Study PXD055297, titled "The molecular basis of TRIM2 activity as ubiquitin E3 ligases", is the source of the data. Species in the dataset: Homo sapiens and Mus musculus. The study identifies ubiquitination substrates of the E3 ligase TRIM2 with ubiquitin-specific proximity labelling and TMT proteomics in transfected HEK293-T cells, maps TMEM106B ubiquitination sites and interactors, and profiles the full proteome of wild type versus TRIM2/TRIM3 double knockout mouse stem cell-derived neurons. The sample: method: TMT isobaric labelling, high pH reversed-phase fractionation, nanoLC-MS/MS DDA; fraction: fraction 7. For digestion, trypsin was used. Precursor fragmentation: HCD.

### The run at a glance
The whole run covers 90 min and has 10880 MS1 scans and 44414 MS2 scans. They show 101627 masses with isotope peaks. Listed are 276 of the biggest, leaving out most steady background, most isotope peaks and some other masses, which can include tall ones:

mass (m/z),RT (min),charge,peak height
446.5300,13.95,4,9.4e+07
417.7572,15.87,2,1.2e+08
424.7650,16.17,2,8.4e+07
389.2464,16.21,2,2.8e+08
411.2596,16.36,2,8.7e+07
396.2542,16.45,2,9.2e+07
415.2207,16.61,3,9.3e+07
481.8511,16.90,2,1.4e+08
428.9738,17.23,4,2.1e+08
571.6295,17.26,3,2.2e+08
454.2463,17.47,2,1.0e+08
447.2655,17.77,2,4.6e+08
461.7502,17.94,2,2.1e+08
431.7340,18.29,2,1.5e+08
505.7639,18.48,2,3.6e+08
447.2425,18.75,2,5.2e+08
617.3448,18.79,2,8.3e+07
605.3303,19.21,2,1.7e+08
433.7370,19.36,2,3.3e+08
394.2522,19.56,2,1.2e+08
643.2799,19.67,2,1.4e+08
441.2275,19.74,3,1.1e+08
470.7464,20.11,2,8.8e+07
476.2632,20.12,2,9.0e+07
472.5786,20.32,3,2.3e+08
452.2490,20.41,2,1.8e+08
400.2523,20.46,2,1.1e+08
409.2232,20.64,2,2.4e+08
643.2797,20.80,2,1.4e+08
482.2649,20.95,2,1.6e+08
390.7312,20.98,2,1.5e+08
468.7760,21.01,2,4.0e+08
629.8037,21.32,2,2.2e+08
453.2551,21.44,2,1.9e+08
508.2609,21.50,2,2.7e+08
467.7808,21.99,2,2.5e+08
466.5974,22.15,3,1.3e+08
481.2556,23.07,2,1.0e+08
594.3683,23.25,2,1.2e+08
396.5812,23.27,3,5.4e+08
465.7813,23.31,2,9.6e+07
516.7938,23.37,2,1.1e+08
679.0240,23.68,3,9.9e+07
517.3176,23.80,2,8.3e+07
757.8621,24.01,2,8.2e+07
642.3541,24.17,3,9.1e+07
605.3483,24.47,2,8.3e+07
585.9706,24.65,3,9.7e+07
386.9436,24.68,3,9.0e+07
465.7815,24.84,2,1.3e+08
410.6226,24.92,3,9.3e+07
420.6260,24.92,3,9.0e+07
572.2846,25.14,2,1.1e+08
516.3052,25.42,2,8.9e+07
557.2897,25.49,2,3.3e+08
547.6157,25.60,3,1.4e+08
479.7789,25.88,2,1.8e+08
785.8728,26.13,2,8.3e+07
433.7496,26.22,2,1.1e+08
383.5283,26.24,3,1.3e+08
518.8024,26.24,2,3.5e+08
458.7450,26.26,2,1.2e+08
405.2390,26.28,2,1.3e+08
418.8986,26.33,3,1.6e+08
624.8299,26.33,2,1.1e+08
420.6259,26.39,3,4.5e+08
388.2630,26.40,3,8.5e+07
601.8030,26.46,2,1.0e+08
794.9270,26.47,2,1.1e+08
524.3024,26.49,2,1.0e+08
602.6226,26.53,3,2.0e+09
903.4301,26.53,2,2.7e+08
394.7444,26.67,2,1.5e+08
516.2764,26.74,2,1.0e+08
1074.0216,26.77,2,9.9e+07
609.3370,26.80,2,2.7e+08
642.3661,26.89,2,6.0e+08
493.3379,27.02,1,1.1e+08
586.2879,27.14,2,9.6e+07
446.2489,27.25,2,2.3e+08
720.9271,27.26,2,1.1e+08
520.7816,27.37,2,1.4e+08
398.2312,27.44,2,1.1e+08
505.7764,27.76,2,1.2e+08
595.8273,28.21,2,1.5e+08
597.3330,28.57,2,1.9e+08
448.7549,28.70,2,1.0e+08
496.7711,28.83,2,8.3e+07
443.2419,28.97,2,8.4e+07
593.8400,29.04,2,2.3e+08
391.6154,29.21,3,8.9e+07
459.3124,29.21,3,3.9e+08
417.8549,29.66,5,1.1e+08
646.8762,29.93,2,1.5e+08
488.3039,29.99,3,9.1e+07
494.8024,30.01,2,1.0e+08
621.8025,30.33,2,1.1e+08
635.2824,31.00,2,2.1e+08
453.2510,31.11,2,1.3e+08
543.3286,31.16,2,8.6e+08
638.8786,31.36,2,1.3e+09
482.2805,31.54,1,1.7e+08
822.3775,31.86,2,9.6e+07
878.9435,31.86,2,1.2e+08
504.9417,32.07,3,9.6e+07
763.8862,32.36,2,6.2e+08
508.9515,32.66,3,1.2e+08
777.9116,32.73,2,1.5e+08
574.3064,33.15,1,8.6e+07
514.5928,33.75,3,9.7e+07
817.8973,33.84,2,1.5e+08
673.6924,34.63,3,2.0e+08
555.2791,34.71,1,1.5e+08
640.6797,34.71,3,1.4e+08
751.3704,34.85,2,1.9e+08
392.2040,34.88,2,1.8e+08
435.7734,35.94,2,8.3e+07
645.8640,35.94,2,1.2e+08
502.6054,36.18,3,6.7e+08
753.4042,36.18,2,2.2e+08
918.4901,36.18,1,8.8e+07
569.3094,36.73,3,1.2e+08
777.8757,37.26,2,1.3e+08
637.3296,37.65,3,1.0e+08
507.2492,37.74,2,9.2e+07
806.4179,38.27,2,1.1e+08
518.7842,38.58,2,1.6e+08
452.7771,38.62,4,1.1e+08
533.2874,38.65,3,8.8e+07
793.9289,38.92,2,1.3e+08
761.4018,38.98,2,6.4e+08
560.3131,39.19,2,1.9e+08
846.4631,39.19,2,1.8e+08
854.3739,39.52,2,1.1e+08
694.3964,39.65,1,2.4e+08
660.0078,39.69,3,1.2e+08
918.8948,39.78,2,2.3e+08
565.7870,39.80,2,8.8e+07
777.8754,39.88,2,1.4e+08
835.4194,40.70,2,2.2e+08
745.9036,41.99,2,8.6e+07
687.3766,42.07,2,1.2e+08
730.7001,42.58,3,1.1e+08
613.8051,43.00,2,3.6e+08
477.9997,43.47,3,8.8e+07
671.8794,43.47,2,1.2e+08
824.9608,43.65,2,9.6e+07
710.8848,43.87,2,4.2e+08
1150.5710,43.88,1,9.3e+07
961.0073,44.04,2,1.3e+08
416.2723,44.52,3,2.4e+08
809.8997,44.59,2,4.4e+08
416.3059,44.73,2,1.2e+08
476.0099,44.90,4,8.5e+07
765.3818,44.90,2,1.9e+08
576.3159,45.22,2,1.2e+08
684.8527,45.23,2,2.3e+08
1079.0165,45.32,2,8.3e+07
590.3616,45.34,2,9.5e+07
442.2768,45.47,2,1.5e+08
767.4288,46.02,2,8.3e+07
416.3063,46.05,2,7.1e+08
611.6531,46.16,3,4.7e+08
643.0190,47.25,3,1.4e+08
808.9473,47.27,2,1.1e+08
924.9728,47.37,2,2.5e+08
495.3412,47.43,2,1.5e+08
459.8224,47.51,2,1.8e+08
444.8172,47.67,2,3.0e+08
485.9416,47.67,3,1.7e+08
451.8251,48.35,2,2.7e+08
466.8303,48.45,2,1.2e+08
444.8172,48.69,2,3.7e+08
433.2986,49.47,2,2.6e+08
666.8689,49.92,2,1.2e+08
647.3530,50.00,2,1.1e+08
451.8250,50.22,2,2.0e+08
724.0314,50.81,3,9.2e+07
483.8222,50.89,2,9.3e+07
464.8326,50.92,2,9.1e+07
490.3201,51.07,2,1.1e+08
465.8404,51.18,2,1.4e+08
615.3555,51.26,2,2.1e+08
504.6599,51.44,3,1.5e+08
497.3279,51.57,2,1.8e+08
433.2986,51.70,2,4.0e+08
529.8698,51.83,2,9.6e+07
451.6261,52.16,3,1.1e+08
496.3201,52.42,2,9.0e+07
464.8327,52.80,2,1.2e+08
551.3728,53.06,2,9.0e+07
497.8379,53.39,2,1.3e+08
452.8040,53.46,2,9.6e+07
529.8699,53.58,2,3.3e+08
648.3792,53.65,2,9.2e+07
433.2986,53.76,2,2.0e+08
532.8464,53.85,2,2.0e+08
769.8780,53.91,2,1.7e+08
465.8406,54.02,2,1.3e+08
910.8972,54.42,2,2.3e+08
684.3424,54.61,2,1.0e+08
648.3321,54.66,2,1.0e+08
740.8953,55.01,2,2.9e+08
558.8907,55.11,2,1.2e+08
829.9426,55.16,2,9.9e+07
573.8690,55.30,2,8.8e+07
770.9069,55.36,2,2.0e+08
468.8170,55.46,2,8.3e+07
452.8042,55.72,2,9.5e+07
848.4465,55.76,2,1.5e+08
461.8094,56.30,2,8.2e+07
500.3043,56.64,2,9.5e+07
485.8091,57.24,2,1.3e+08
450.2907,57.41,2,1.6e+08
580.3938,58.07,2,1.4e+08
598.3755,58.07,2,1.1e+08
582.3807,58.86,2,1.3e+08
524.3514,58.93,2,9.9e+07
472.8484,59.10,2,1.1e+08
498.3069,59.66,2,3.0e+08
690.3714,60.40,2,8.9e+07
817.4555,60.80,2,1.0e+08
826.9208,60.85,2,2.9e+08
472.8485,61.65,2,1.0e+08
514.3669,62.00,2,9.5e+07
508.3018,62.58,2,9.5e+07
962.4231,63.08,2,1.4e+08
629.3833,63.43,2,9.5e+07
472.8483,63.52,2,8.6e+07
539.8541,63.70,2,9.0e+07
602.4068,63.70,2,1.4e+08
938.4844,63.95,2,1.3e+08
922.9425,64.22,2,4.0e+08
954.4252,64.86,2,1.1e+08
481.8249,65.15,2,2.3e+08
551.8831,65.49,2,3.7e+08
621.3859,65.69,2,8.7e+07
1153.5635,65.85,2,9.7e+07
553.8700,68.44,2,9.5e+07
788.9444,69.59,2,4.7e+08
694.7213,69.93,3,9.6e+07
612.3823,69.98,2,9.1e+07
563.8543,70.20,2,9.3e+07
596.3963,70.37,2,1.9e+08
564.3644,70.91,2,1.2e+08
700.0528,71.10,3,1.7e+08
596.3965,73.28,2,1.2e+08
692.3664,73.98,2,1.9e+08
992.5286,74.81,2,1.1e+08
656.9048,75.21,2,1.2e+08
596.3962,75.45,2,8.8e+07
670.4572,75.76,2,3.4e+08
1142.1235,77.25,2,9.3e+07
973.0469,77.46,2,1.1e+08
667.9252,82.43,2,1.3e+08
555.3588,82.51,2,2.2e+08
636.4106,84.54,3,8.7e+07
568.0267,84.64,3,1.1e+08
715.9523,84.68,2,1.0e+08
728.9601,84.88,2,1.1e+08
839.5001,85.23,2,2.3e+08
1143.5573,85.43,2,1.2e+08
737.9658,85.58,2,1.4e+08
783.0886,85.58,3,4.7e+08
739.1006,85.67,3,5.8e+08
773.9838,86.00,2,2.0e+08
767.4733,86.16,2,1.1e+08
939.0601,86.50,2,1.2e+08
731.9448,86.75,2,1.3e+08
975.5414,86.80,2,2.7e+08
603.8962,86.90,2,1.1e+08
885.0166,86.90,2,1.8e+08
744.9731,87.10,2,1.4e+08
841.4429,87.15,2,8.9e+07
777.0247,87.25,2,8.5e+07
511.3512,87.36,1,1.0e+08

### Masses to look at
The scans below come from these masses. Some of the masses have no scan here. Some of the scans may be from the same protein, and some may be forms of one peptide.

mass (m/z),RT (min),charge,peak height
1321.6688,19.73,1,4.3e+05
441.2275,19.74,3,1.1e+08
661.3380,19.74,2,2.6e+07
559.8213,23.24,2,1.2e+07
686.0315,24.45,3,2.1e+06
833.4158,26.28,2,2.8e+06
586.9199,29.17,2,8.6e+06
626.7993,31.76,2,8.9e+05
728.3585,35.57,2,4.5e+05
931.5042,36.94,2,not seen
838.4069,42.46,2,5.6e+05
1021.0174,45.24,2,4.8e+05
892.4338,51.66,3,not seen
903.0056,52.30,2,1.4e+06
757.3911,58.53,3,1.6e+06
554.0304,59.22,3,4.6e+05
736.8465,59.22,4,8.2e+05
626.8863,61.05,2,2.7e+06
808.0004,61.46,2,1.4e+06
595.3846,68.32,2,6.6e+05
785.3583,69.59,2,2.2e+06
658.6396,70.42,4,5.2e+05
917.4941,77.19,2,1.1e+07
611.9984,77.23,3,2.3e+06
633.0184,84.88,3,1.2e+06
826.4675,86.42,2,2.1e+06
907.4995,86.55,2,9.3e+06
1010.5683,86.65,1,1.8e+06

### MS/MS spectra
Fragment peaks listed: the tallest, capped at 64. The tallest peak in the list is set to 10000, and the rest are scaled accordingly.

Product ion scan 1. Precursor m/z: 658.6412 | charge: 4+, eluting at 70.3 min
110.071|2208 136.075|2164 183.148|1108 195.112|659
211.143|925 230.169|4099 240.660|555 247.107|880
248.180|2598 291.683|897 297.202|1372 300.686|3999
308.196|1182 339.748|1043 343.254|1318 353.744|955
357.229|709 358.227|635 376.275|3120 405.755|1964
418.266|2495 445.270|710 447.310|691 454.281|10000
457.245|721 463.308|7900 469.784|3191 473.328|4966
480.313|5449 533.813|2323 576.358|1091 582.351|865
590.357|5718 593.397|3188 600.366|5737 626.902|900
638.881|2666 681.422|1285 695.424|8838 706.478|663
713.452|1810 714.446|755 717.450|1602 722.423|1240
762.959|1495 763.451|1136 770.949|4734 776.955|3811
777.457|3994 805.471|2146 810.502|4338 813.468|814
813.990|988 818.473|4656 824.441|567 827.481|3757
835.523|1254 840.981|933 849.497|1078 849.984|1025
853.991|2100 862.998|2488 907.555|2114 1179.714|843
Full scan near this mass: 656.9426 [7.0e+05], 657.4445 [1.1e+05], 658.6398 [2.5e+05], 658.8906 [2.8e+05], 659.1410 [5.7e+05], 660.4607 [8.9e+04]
Peptide call: (+229.16)-QLVRPDQLPIYTAPPLHSK(+229.16), 99%
What each peak is:
ion	m/z
y6++	454.281
b10++	695.424
y2	463.308
y3	600.366
b8++	590.357
b12-H2O++	818.473
y5	810.502
cleaved tag	230.169
y3++	300.686
b11++ isotope	777.457
b11++	776.955
b12++	827.481
b6++	469.784
y1	376.275
b9++	638.881
b13++	862.998
b7++	533.813
imm. H	110.071
imm. Y	136.075
y6	907.555
b13-H2O++	853.991
y5++	405.755
y4	713.452
int. PPL	308.196
int. LP-CO	183.148
int. LP	211.143
y3-H2O++	291.683
y3-H2O	582.351
b8	1179.714
y4++	357.229
int. PP	195.112
b1	358.227

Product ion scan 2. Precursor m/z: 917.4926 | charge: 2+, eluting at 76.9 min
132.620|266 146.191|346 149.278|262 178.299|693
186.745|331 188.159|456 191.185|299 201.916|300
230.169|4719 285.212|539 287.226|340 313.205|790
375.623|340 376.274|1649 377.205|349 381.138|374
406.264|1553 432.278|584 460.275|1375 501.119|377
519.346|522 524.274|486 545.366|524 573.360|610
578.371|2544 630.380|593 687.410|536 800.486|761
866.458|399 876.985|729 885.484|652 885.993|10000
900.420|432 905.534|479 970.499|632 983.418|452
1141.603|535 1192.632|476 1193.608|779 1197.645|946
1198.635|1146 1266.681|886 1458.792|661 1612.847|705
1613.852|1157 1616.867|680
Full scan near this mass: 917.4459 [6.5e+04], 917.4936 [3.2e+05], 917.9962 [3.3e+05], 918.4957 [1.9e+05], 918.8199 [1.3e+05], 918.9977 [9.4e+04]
Peptide call: (+229.16)-M(+15.99)FIGGLSW(+3.99)DTTK(+229.16), 85%
What each peak is:
ion	m/z
cleaved tag	230.169
y3	578.371
y1	376.274
b2-CH4SO	460.275
y9	1197.645
b6-CH4SO	800.486
y6	970.499
b3-CH4SO	573.360
b4-CH4SO	630.380
b8	1141.603
b2	524.274
y5-NH3	866.458
b1	377.205

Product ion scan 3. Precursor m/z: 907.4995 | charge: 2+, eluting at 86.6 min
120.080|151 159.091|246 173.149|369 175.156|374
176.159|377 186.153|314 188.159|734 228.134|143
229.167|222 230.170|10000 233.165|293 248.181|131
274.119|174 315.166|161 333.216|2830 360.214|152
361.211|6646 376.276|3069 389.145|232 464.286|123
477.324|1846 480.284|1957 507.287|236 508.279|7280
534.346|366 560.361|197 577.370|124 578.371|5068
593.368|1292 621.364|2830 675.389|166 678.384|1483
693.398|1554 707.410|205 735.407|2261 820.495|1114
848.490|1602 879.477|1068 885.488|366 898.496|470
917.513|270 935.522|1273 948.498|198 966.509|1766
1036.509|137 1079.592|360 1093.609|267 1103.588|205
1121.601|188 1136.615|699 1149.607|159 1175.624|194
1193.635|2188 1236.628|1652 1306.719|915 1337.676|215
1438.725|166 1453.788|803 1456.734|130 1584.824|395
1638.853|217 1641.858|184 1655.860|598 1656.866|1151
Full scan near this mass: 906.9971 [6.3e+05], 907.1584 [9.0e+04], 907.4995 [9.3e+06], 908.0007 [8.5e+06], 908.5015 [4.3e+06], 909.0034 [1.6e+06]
Compared with scan 2, this peptide measures about 19.99 Da lighter. The peaks in common include scan 2's y1 and y3. Moved by the same mass: that scan's b8 to 1121.601.
Peptide call: (+229.16)-MFIGGLSWDTTK(+229.16), 99%
What each peak is:
ion	m/z
cleaved tag	230.170
b2	508.279
b1	361.211
y3	578.371
y1	376.276
a1	333.216
b3	621.364
b5	735.407
y9	1193.635
a2	480.284
y2	477.324
y6	966.509
b9	1236.628
b6	848.490
y4	693.398
b4	678.384
a3	593.368
b7	935.522
a6	820.495
y5	879.477
y10	1306.719
y11	1453.788
y8	1136.615
precursor-H2O++	898.496
y7	1079.592
b7-H2O	917.513
a8	1093.609
imm. W	159.091
int. SWD	389.145
b10	1337.676
b8-H2O	1103.588
a5	707.410
y6-H2O	948.498
y3-H2O	560.361
y9-H2O	1175.624
b8	1121.601
int. SW	274.119
y4-H2O	675.389
b11	1438.725
int. GGLS	315.166
imm. F	120.080
int. IGG	228.134

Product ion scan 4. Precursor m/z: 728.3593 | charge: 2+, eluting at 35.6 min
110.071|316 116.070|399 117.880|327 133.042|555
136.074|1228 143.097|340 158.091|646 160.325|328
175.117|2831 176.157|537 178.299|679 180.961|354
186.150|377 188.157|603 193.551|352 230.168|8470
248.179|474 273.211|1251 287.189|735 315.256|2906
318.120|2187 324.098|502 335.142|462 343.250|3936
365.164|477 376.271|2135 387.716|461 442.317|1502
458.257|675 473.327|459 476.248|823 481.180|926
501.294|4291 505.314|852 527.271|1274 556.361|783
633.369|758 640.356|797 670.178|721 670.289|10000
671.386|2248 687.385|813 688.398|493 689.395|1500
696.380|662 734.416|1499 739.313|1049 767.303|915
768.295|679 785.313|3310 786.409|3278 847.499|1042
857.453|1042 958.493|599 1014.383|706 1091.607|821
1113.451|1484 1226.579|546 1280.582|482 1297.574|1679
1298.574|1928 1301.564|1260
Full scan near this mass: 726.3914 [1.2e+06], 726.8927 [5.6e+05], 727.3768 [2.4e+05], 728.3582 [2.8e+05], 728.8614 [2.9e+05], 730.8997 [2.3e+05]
Peptide call: (+229.16)-IVNDN(+0.98)ATYC(+57.02)R, 99%
What each peak is:
ion	m/z
y5	670.289
cleaved tag	230.168
b1	343.250
y6	785.313
b5	786.409
a1	315.256
y1	175.117
b4	671.386
y2-NH3	318.120
b2	442.317
y9	1113.451
imm. Y	136.074
b6	857.453
y3-NH3	481.180
y6-H2O	767.303
b3	556.361
y8	1014.383
y6-NH3	768.295
y1-NH3	158.091
b7	958.493
imm. C(cam)	133.042
int. YC(+57.02)	324.098
y2	335.142

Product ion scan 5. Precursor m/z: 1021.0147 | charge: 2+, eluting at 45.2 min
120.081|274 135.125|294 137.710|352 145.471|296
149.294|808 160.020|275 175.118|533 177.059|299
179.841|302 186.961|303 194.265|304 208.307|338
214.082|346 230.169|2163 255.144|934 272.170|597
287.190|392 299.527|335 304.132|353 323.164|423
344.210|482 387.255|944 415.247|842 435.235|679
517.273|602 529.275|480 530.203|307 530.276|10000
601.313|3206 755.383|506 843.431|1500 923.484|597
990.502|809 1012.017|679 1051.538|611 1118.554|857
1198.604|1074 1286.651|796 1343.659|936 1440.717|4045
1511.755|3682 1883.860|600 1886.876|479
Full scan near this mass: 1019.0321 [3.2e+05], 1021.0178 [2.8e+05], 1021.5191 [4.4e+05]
Peptide call: (+229.16)-GGADAPGPAGAFPASAASSPR, 99%
What each peak is:
ion	m/z
b4	530.276
y16	1440.717
y17	1511.755
b5	601.313
cleaved tag	230.169
y9	843.431
b12	1198.604
a3	387.255
y15	1343.659
y2-NH3	255.144
y12	1118.554
b3	415.247
y10	990.502
y14	1286.651
precursor-H2O++	1012.017
b11	1051.538
y5	517.273
b9	923.484
y2	272.170
y1	175.118
b7	755.383
b2	344.210
b1	287.190
imm. F	120.081

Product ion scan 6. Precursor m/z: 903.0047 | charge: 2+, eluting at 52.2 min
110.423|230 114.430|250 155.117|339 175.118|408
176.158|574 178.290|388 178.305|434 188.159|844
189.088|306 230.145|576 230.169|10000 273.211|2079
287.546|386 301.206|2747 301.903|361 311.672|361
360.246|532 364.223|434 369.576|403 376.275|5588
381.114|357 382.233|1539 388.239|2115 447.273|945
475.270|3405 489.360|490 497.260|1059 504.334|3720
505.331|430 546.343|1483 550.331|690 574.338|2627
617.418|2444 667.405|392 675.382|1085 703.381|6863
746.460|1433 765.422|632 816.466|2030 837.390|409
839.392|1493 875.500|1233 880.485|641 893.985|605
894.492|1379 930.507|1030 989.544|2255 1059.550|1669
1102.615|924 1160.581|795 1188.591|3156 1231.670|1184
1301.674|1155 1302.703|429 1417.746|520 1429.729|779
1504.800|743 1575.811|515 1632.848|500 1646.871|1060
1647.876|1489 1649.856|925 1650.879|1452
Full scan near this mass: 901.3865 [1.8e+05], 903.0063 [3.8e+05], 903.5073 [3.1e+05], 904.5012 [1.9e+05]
Peptide call: (+229.16)-ASSVEINEEIQK(+229.16), 99%
What each peak is:
ion	m/z
cleaved tag	230.169
b5	703.381
y1	376.275
y2	504.334
b3	475.270
b9	1188.591
b1	301.206
b4	574.338
y3	617.418
y6	989.544
b2	388.239
a1	273.211
b6	816.466
b8	1059.550
a4	546.343
y4	746.460
precursor-NH3++	894.492
y5	875.500
y8	1231.670
b10	1301.674
a5	675.382
b7	930.507
a3	447.273
b11	1429.729
y11	1504.800
a2	360.246

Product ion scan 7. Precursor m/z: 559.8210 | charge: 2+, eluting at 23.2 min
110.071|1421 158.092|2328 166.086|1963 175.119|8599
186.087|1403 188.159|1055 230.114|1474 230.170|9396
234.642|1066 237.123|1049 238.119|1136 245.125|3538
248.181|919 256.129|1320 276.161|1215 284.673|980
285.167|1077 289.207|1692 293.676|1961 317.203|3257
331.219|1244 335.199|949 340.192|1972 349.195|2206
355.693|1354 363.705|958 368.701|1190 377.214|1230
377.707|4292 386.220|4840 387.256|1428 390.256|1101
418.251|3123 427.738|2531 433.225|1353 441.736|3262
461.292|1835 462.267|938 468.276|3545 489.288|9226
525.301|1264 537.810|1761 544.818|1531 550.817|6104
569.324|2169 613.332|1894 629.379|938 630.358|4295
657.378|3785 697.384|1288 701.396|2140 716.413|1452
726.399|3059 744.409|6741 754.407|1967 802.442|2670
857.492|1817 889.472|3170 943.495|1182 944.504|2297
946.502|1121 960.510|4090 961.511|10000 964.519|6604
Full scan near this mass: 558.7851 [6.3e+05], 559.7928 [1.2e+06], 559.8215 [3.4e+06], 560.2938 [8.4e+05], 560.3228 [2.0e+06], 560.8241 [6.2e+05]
Peptide call: (+229.16)-STAPASLSR, 99%
What each peak is:
ion	m/z
cleaved tag	230.170
b3	489.288
y1	175.119
b6	744.409
precursor-H2O++	550.817
y6	630.358
b5	657.378
y2-NH3	245.125
b1	317.203
b2	418.251
b6-H2O	726.399
y8	802.442
y1-NH3	158.092
y7	701.396
y6-NH3	613.332
a3	461.292
b7	857.492
a1	289.207
a6	716.413
int. PAS	256.129
int. PAS-H2O	238.119
a2	390.256
y4	462.267
a5	629.379

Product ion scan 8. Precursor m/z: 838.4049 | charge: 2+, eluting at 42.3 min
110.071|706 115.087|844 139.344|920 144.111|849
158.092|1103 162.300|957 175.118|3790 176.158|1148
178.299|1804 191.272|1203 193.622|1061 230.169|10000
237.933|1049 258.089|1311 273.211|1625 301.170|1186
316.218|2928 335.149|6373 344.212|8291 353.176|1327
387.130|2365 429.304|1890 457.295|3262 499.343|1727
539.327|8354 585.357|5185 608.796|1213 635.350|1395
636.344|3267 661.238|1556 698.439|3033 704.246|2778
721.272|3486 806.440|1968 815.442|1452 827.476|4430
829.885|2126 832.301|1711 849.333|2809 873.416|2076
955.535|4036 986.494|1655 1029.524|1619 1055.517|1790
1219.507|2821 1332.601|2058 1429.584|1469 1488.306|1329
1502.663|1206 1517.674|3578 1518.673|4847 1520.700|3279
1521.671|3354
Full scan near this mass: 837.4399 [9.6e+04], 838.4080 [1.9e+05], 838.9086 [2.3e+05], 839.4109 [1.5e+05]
Peptide call: (+229.16)-NIQLEQPC(+57.02)EC(+57.02)R, 99%
What each peak is:
ion	m/z
cleaved tag	230.169
b1	344.212
y2	335.149
b3	585.357
b5	827.476
b6	955.535
y1	175.118
y5	721.272
b2	457.295
b4	698.439
a1	316.218
y9	1219.507
y6	849.333
y5-NH3	704.246
int. PC(+57.02)E	387.130
precursor-NH3++	829.885
y10	1332.601
a2	429.304
y6-NH3	832.301
int. PC(+57.02)	258.089
y1-NH3	158.092

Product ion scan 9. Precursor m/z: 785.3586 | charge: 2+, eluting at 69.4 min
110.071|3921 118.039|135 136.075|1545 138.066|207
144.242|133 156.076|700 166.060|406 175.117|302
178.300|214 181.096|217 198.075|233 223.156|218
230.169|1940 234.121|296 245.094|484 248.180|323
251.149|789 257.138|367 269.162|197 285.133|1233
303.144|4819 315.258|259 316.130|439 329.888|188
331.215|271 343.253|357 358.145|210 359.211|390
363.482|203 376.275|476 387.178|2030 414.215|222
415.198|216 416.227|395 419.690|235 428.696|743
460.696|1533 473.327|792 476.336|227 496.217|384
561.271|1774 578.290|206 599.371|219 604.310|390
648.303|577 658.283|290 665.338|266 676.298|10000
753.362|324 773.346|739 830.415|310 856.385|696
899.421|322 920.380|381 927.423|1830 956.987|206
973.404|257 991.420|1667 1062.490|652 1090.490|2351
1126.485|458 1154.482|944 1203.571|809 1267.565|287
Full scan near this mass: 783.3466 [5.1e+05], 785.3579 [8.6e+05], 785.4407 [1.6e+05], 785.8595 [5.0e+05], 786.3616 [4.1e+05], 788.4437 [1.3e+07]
Peptide call: (+229.16)-ESDDPM(+15.99)AYIHF, 99%
What each peak is:
ion	m/z
b4	676.298
y2	303.144
imm. H	110.071
b8-CH4SO	1090.490
cleaved tag	230.169
b7-CH4SO	927.423
b3	561.271
b7	991.420
imm. Y	136.075
y2-H2O	285.133
b8	1154.482
b9-CH4SO	1203.571
int. IH	251.149
b5	773.346
b6-CH4SO	856.385
a4	648.303
int. PM(+15.99)	245.094
a8	1126.485
int. PM(+15.99)A	316.130
y3	416.227
b1	359.211
y8-H2O++	496.217
b6	920.380
y7-CH4SO	830.415
b4-H2O	658.283
b9	1267.565
a1	331.215
b7-H2O	973.404
int. IH-CO	223.156

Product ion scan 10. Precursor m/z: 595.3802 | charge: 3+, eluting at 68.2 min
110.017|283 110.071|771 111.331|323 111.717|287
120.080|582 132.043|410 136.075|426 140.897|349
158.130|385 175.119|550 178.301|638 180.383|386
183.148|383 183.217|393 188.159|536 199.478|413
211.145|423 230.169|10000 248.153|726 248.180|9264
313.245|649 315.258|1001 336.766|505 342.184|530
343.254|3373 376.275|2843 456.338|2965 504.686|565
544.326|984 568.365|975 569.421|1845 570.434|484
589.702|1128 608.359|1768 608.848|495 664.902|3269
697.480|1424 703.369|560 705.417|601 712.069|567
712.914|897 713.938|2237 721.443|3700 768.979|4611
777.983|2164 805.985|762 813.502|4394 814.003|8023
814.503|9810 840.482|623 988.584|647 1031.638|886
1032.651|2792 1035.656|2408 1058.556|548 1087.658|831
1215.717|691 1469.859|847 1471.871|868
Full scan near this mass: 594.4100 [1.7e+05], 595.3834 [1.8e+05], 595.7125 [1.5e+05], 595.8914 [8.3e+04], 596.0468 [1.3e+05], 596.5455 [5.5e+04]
Peptide call: unknown

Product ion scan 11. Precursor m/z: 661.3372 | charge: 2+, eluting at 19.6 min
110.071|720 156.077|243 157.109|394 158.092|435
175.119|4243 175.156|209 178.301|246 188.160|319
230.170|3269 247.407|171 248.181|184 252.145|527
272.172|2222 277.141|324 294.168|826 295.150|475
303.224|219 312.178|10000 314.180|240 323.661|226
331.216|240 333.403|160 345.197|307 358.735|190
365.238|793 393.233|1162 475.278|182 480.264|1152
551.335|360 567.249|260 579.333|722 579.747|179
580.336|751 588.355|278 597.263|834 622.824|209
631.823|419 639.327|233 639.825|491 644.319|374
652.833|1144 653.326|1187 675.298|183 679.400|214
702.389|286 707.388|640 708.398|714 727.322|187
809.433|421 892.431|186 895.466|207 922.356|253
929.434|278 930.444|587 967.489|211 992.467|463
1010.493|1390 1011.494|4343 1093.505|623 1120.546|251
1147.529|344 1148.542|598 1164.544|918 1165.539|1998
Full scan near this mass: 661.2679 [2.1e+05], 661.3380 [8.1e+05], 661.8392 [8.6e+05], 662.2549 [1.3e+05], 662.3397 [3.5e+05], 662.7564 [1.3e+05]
Peptide call: (+229.16)-YSVQTSDHR, 99%
What each peak is:
ion	m/z
y2	312.178
y1	175.119
cleaved tag	230.170
b7	1010.493
b1	393.233
b2	480.264
precursor-NH3++	652.833
y5-H2O	597.263
y2-H2O	294.168
a1	365.238
b3	579.333
imm. H	110.071
b4	707.388
y2-NH3	295.150
y1-NH3	158.092
y1-H2O	157.109
a3	551.335
y8	929.434
a4	679.400
b6	895.466

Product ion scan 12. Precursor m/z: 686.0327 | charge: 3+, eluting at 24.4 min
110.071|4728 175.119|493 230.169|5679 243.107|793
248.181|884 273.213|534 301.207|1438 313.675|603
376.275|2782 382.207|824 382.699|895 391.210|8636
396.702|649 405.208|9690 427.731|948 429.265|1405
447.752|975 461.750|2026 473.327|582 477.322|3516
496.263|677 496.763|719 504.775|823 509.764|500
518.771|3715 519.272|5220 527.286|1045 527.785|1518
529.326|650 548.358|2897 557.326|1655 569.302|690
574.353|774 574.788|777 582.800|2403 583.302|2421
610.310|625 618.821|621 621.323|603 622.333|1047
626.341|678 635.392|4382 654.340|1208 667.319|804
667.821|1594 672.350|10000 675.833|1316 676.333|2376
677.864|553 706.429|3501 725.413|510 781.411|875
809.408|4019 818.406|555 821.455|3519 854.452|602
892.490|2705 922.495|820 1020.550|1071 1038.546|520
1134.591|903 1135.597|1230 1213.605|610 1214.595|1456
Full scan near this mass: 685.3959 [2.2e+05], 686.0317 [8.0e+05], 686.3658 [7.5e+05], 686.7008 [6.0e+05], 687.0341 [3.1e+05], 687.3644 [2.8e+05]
Peptide call: (+229.16)-AQQDHLNQADASATK(+229.16), 99%
What each peak is:
ion	m/z
b4	672.350
b5++	405.208
cleaved tag	230.169
imm. H	110.071
y4	635.392
b5	809.408
b7++	518.771
y6	821.455
y2	477.322
y5	706.429
y3	548.358
y1	376.275
y7	892.490
b8++ isotope	583.302
b8++	582.800
b6++	461.750
b3	557.326
b1	301.207
b2	429.265
b10++	675.833
y9 isotope	1135.597
b4-H2O	654.340
y8	1020.550
y9	1134.591
a5	781.411
b6	922.495
b10-NH3++	667.319
int. NQ	243.107
a3	529.326
a1	273.213
b7-H2O++	509.764

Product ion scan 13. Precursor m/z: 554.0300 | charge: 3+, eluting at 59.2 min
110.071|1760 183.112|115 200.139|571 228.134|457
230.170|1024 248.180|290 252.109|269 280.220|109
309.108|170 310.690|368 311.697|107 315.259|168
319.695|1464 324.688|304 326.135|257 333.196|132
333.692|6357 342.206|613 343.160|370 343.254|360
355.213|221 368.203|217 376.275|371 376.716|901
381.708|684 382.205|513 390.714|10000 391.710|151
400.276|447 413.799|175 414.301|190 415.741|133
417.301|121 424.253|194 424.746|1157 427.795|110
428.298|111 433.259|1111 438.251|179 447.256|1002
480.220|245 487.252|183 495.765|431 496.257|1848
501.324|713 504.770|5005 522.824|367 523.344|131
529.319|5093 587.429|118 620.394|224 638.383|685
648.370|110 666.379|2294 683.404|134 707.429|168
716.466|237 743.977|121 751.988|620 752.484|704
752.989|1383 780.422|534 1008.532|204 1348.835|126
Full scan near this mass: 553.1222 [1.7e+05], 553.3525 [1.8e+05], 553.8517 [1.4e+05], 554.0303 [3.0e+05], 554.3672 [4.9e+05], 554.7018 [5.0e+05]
Peptide call: (+229.16)-K(+229.16)PGIVSPFK(+229.16), 90%
What each peak is:
ion	m/z
cleaved tag	230.170
y1	376.275
y3	620.394
y4	707.429
y2	523.344
b1	587.429
b4++ isotope	428.298
b4++	427.795

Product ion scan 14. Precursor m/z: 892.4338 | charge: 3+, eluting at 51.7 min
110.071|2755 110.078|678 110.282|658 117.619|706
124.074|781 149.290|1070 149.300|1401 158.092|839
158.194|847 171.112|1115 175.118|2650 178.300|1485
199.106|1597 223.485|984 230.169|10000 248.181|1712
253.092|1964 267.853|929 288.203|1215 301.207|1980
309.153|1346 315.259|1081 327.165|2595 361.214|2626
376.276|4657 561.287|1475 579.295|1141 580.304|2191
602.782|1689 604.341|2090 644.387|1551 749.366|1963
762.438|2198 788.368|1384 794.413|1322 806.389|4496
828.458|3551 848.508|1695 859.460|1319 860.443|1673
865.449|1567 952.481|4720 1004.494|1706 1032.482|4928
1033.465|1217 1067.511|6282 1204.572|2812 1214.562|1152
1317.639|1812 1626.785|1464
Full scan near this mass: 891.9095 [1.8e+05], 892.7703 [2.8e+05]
Peptide call: (+229.16)-MAESTGPEPTQLHDSASFAQVSR, 99%
What each peak is:
ion	m/z
cleaved tag	230.169
y10	1067.511
b8	1032.482
y9	952.481
b6	806.389
y11	1204.572
imm. H	110.071
y1	175.118
b1	361.214
int. PTQ	327.165
int. HD	253.092
b5	749.366
y12	1317.639
a8	1004.494
y11++	602.782
int. PT	199.106
y8	865.449
b3	561.287
y15-NH3	1626.785
b6-H2O	788.368
int. PTQ-H2O	309.153
y7	794.413
int. PT-CO	171.112
y1-NH3	158.092

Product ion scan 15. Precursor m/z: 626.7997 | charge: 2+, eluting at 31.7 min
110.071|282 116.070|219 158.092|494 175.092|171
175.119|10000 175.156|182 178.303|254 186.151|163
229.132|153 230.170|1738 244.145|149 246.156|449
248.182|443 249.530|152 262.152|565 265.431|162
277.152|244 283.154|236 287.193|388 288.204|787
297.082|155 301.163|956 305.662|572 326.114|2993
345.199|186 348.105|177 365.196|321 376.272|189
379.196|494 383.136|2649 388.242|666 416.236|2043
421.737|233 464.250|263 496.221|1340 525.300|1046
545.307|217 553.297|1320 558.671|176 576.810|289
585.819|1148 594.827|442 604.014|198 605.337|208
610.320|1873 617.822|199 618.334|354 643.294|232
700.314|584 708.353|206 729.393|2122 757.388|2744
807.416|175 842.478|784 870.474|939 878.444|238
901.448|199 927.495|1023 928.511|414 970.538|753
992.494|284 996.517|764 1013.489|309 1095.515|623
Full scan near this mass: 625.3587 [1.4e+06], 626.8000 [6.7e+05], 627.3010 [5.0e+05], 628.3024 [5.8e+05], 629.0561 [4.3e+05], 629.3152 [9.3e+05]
Peptide call: (+229.16)-GEHGFIGC(+47.98)R, 90%
What each peak is:
ion	m/z
y1	175.119
y2	326.114
b5	757.388
y3	383.136
a5	729.393
b2	416.236
b4	610.320
cleaved tag	230.170
y4	496.221
b3	553.297
a3	525.300
b7	927.495
b6	870.474
a6	842.478
a2	388.242
y6	700.314
b4++	305.662
y1-NH3	158.092
b5++	379.196
b1	287.193
imm. H	110.071
b7++	464.250
y5	643.294

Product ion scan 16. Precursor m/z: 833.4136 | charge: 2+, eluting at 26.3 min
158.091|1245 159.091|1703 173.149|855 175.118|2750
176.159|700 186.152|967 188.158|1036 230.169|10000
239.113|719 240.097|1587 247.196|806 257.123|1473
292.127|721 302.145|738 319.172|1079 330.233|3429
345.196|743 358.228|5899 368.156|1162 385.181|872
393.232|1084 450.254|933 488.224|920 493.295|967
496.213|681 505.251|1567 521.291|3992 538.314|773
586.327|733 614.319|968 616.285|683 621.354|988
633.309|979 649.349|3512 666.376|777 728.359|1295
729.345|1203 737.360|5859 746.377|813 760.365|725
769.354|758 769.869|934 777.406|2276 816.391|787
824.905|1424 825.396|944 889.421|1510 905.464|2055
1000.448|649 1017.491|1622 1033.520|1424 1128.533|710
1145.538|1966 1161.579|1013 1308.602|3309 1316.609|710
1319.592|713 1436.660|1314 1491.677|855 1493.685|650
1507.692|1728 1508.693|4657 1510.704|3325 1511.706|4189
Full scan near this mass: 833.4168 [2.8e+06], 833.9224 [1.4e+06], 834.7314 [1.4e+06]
Peptide call: (+229.16)-QYQQQQQWGSR, 99%
What each peak is:
ion	m/z
cleaved tag	230.169
b1	358.228
b2	521.291
b3	649.349
a1	330.233
y10	1308.602
y1	175.118
b4	777.406
b5	905.464
y9	1145.538
imm. W	159.091
y8	1017.491
y4	505.251
y7	889.421
int. QQ	257.123
precursor-NH3++	824.905
b6	1033.520
y1-NH3	158.091
y3	319.172
b7	1161.579
a3	621.354
y5	633.309
a2	493.295
y4-NH3	488.224
int. QQQ	385.181
y3-NH3	302.145
int. YQ	292.127
y5-NH3	616.285
y8-NH3	1000.448

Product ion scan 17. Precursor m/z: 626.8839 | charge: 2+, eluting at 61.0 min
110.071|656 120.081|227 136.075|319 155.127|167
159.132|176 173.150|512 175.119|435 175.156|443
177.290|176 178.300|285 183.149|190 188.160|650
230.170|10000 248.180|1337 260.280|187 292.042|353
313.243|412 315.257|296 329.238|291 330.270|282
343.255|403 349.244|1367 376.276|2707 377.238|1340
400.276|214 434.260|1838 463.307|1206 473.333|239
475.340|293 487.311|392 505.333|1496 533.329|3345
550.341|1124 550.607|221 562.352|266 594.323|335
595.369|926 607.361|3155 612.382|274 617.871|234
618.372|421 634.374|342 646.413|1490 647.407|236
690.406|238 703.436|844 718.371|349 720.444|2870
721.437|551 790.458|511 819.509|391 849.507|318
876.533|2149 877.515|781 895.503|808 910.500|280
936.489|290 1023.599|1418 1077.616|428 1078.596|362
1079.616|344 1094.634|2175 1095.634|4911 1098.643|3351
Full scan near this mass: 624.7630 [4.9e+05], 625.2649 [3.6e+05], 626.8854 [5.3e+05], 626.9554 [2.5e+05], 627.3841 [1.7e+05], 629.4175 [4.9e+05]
Peptide call: (+229.16)-FGVLGSSK(+229.16), 99%
What each peak is:
ion	m/z
cleaved tag	230.170
b3	533.329
y4	607.361
y5	720.444
y1	376.276
y7	876.533
b2	434.260
a3	505.333
b4	646.413
a1	349.244
b1	377.238
y2	463.307
y3	550.341
b5	703.436
b6	790.458
precursor-NH3++	618.372
y6	819.509
imm. F	120.081

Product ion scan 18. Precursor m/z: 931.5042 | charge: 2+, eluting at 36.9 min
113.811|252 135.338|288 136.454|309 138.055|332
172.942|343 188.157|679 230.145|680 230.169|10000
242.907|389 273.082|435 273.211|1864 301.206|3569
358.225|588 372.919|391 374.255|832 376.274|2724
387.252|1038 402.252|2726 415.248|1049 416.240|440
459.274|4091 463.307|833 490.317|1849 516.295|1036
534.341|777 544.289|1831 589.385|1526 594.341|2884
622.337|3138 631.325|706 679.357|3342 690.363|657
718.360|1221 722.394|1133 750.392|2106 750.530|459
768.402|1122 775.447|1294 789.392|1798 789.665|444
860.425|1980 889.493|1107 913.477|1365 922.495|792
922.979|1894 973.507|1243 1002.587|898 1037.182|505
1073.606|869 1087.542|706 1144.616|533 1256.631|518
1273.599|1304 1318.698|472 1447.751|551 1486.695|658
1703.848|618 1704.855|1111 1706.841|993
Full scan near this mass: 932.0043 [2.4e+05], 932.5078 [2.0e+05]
Peptide call: (+229.16)-GQESSAALNGEVNK(+229.16), 99%
What each peak is:
ion	m/z
cleaved tag	230.169
y1	376.274
b7	860.425
precursor-NH3++	922.979
y2	490.317
b3	544.289
b6	789.392
y3	589.385
b11	1273.599
y5	775.447
b8	973.507
b5	718.360
y6	889.493
b2	415.248
a2	387.252
a3	516.295
y7	1002.587
y8	1073.606
precursor-H2O++	922.495
b9	1087.542
b4	631.325
a5	690.363
y12	1447.751
y11	1318.698

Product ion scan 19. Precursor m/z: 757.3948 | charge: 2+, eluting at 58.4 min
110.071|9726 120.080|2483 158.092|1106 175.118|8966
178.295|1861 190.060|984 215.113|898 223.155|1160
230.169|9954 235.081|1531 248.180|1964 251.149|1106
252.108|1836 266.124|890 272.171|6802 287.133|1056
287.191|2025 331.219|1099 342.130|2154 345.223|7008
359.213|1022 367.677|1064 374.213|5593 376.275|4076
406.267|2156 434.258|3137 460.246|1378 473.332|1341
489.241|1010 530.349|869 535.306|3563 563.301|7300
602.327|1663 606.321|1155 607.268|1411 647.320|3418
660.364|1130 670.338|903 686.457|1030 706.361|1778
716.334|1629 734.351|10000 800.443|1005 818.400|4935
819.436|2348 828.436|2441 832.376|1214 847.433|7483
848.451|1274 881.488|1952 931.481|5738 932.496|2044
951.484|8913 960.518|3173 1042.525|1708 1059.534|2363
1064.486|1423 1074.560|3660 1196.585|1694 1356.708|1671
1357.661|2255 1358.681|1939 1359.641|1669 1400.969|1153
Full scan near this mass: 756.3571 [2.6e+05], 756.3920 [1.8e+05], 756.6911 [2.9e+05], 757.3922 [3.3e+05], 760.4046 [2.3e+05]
Peptide call: (+229.16)-GFEPPAPEDLGR, 99%
What each peak is:
ion	m/z
cleaved tag	230.169
y1	175.118
y9	951.484
b3	563.301
y3	345.223
a3	535.306
b2	434.258
imm. F	120.080
b6	828.436
a2	406.267
int. PED	342.130
b1	287.191
int. PPAPED	607.268
y4	460.246
y1-NH3	158.092
a6	800.443
y2-NH3	215.113
Probably co-isolated: (+229.16)-ESSNSLLNHQLSEIDQAR, 3+, precursor 757.39. Ions: y3 374.213, y4 489.241, y5 602.327, b4 647.320, b5 734.351, y7 818.400, b6 847.433, y8 931.481, b7 960.518, y9 1059.534, b8 1074.560

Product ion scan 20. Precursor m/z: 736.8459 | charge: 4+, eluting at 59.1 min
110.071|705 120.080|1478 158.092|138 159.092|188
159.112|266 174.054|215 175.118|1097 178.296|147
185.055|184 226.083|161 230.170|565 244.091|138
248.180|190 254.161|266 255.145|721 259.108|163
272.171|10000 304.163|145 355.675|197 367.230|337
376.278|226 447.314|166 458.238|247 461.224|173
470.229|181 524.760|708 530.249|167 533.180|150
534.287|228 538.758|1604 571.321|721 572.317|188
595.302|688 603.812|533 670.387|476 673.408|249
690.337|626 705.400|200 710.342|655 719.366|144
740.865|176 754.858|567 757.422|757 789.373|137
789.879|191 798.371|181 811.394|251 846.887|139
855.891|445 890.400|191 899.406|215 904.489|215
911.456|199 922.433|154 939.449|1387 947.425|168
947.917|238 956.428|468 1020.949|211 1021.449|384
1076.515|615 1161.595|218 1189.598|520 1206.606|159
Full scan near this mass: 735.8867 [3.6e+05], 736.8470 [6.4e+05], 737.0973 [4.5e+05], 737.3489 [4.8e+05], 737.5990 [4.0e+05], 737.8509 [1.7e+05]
Peptide call: (+229.16)-HNNDTQHIW(+3.99)ESDSNEFSVIADPR, 90%
What each peak is:
ion	m/z
y2	272.171
b7++	538.758
imm. F	120.080
b6	939.449
y1	175.118
y7	757.422
y2-NH3	255.145
y5	571.321
imm. H	110.071
b8++	595.302
b4	710.342
b9++	690.337
b7	1076.515
b10++	754.858
cleaved tag	230.170
b8	1189.598
y6	670.387
b14++	956.428
b12++	855.891
b15++ isotope	1021.449
b1	367.230
y2-H2O	254.161
b5	811.394
y4	458.238
b14-NH3++	947.917
a8	1161.595
b13++	899.406
y8	904.489
b15++	1020.949
a6	911.456
b4++	355.675
b11-H2O++ isotope	789.879
b13-H2O++	890.400
imm. W	159.092
b11++	798.371
b6++	470.229
b6-H2O++	461.224
b14-H2O++	947.425
b7-NH3++	530.249
int. NE-H2O	226.083
b6-NH3	922.433
b12-H2O++	846.887
int. NE	244.091
y1-NH3	158.092
b11-H2O++	789.373

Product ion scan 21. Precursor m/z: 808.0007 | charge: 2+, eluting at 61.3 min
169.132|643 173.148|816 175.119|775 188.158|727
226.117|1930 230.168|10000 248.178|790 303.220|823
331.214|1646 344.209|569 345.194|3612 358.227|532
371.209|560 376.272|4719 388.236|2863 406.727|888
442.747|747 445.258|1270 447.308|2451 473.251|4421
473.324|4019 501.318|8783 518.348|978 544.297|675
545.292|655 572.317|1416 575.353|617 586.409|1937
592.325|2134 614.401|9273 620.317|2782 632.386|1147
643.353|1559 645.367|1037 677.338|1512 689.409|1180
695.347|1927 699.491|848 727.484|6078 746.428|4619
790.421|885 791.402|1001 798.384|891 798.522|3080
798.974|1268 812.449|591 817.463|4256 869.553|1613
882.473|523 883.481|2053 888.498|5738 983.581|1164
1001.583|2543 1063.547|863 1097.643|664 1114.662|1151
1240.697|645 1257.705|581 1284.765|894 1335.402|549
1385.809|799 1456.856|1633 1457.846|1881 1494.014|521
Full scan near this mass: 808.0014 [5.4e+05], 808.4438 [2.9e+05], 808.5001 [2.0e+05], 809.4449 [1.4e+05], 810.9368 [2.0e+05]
Peptide call: (+229.16)-TGLLIAAGGGGAAK(+229.16), 99%
What each peak is:
ion	m/z
cleaved tag	230.168
b4	614.401
b3	501.318
b5	727.484
y9	888.498
y1	376.272
y7	746.428
y8	817.463
a3	473.324
b6	798.522
b2	388.236
y10	1001.583
y2	447.308
a4	586.409
b1	331.214
b7	869.553
y6	689.409
y11	1114.662
y5	632.386
y3	518.348
y13	1284.765
a5	699.491
a1	303.220
b11	1097.643

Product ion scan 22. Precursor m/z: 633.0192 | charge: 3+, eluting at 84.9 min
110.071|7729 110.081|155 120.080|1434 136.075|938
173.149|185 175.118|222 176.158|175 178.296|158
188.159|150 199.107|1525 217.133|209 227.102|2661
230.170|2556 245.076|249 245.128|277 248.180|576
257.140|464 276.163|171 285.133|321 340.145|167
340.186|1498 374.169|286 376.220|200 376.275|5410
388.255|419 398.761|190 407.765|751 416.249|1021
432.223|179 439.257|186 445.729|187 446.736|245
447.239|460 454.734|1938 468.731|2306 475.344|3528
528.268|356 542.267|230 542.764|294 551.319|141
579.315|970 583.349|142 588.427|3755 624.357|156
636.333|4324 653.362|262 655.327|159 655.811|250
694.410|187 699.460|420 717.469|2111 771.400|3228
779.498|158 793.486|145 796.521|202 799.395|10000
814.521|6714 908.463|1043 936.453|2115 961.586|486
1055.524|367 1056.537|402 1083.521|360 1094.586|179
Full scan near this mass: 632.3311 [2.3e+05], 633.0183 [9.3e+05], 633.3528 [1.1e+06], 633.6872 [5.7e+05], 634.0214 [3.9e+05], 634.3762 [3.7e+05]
Peptide call: (+229.16)-WYGYHFPELVK(+229.16), 99%
What each peak is:
ion	m/z
b4	799.395
imm. H	110.071
y5	814.521
y1	376.275
b3	636.333
y3	588.427
y2	475.344
a4	771.400
int. PE	227.102
cleaved tag	230.170
b5++	468.731
b5	936.453
y4	717.469
int. PE-CO	199.107
int. PEL	340.186
imm. F	120.080
a5	908.463
b1	416.249
b2	579.315
imm. Y	136.075
y5++	407.765
y6	961.586
int. HF-CO	257.140
y4-H2O	699.460
a1	388.255
a6	1055.524
b6	1083.521
int. HF	285.133
b6++ isotope	542.764
int. FPE	374.169
int. FP	245.128
b6++	542.267
int. FP-CO	217.133
y5-H2O++	398.761
int. PELV	439.257
a2	551.319

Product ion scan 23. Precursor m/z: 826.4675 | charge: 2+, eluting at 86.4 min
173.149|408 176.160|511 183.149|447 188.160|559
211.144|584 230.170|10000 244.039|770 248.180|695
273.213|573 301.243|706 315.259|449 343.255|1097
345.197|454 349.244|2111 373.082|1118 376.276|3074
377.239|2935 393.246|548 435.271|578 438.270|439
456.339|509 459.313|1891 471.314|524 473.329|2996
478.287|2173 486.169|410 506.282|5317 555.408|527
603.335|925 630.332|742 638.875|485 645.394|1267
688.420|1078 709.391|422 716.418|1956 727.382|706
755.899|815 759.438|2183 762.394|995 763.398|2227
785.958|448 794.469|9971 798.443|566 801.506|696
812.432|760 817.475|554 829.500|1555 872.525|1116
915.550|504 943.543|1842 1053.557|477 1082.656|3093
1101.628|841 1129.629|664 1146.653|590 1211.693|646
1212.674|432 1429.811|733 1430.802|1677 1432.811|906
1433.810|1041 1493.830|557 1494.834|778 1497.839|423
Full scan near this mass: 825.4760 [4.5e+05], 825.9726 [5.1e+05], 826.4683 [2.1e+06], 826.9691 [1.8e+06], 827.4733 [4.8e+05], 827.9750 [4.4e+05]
Peptide call: (+229.16)-FEPLLNWM(+15.99)K(+229.16), 98%
What each peak is:
ion	m/z
cleaved tag	230.170
precursor-CH4SO++	794.469
b2	506.282
y7-CH4SO	1082.656
y1	376.276
b1	377.239
y4-CH4SO	759.438
a2	478.287
a1	349.244
b4	716.418
y2-CH4SO	459.313
b6	943.543
b5	829.500
y3-CH4SO	645.394
y5-CH4SO	872.525
a4	688.420
b3	603.335
a7	1101.628
a5	801.506
b7	1129.629
y8-CH4SO	1211.693
y7	1146.653
a6	915.550
int. PLLN	438.270
y3	709.391

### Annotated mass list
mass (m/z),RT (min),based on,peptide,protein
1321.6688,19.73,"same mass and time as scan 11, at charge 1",(+229.16)-YSVQTSDHR,Fscn1
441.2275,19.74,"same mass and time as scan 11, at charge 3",(+229.16)-YSVQTSDHR,Fscn1
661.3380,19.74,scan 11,(+229.16)-YSVQTSDHR,Fscn1
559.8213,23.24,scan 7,(+229.16)-STAPASLSR,Nup214
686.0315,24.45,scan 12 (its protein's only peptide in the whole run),(+229.16)-AQQDHLNQADASATK(+229.16),Hook1 (rests on one peptide)
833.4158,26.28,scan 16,(+229.16)-QYQQQQQWGSR,Hnrnpd
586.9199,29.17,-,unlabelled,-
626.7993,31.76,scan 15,(+229.16)-GEHGFIGC(+47.98)R,Fscn1
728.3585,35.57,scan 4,(+229.16)-IVNDN(+0.98)ATYC(+57.02)R,Nop56
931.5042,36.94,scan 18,(+229.16)-GQESSAALNGEVNK(+229.16),RIKEN cDNA D430041D05 gene (A0A2R8VKG2)
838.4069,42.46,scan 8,(+229.16)-NIQLEQPC(+57.02)EC(+57.02)R,Hs6st2
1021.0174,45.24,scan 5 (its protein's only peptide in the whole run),(+229.16)-GGADAPGPAGAFPASAASSPR,Gas1 (rests on one peptide)
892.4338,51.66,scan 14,(+229.16)-MAESTGPEPTQLHDSASFAQVSR,RIKEN cDNA D430041D05 gene (A0A2R8VKG2)
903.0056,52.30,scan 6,(+229.16)-ASSVEINEEIQK(+229.16),Hs6st2
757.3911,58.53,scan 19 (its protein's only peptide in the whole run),(+229.16)-GFEPPAPEDLGR,Polr2m (rests on one peptide)
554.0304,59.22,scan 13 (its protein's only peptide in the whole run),(+229.16)-K(+229.16)PGIVSPFK(+229.16),Ccm2 (rests on one peptide)
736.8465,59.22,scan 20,(+229.16)-HNNDTQHIW(+3.99)ESDSNEFSVIADPR,Hsp90b1
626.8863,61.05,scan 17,(+229.16)-FGVLGSSK(+229.16),Agpat3
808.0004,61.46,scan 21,(+229.16)-TGLLIAAGGGGAAK(+229.16),Preb
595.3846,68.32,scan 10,unlabelled,-
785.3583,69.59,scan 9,(+229.16)-ESDDPM(+15.99)AYIHF,Hsp90b1
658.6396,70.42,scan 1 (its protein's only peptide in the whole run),(+229.16)-QLVRPDQLPIYTAPPLHSK(+229.16),Apool (rests on one peptide)
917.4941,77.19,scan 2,(+229.16)-M(+15.99)FIGGLSW(+3.99)DTTK(+229.16),Hnrnpd
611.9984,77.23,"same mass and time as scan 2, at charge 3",(+229.16)-M(+15.99)FIGGLSW(+3.99)DTTK(+229.16),Hnrnpd
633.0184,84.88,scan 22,(+229.16)-WYGYHFPELVK(+229.16),Nop56
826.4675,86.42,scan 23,(+229.16)-FEPLLNWM(+15.99)K(+229.16),Hsp90b1
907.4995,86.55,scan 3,(+229.16)-MFIGGLSWDTTK(+229.16),Hnrnpd
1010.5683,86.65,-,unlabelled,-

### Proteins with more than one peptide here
- Scans 2, 3 and 16: 2 peptides of Heterogeneous nuclear ribonucleoprotein D0 (Hnrnpd, Q60668). These scans cover residues 99-110 and 262-272 of its 355 residues.
- Scans 4 and 22: 2 peptides of Nucleolar protein 56 (Nop56, Q9D6Z1). These scans cover residues 192-212 of its 580 residues.
- Scans 6 and 8: 2 peptides of Heparan-sulfate 6-O-sulfotransferase 2 (Hs6st2, Q80UW0). These scans cover residues 249-259 and 464-475 of its 612 residues.
- Scans 9, 20 and 23: 3 peptides of Endoplasmin (Hsp90b1, P08113). These scans cover residues 215-237, 365-375 and 615-623 of its 802 residues.
- Scans 11 and 15: 2 peptides of Fascin (Fscn1, Q61553). These scans cover residues 186-194 and 390-398 of its 493 residues.
- Scans 14 and 18: 2 peptides of RIKEN cDNA D430041D05 gene (D430041D05Rik, A0A2R8VKG2). These scans cover residues 1631-1644 and 1917-1939 of its 2099 residues.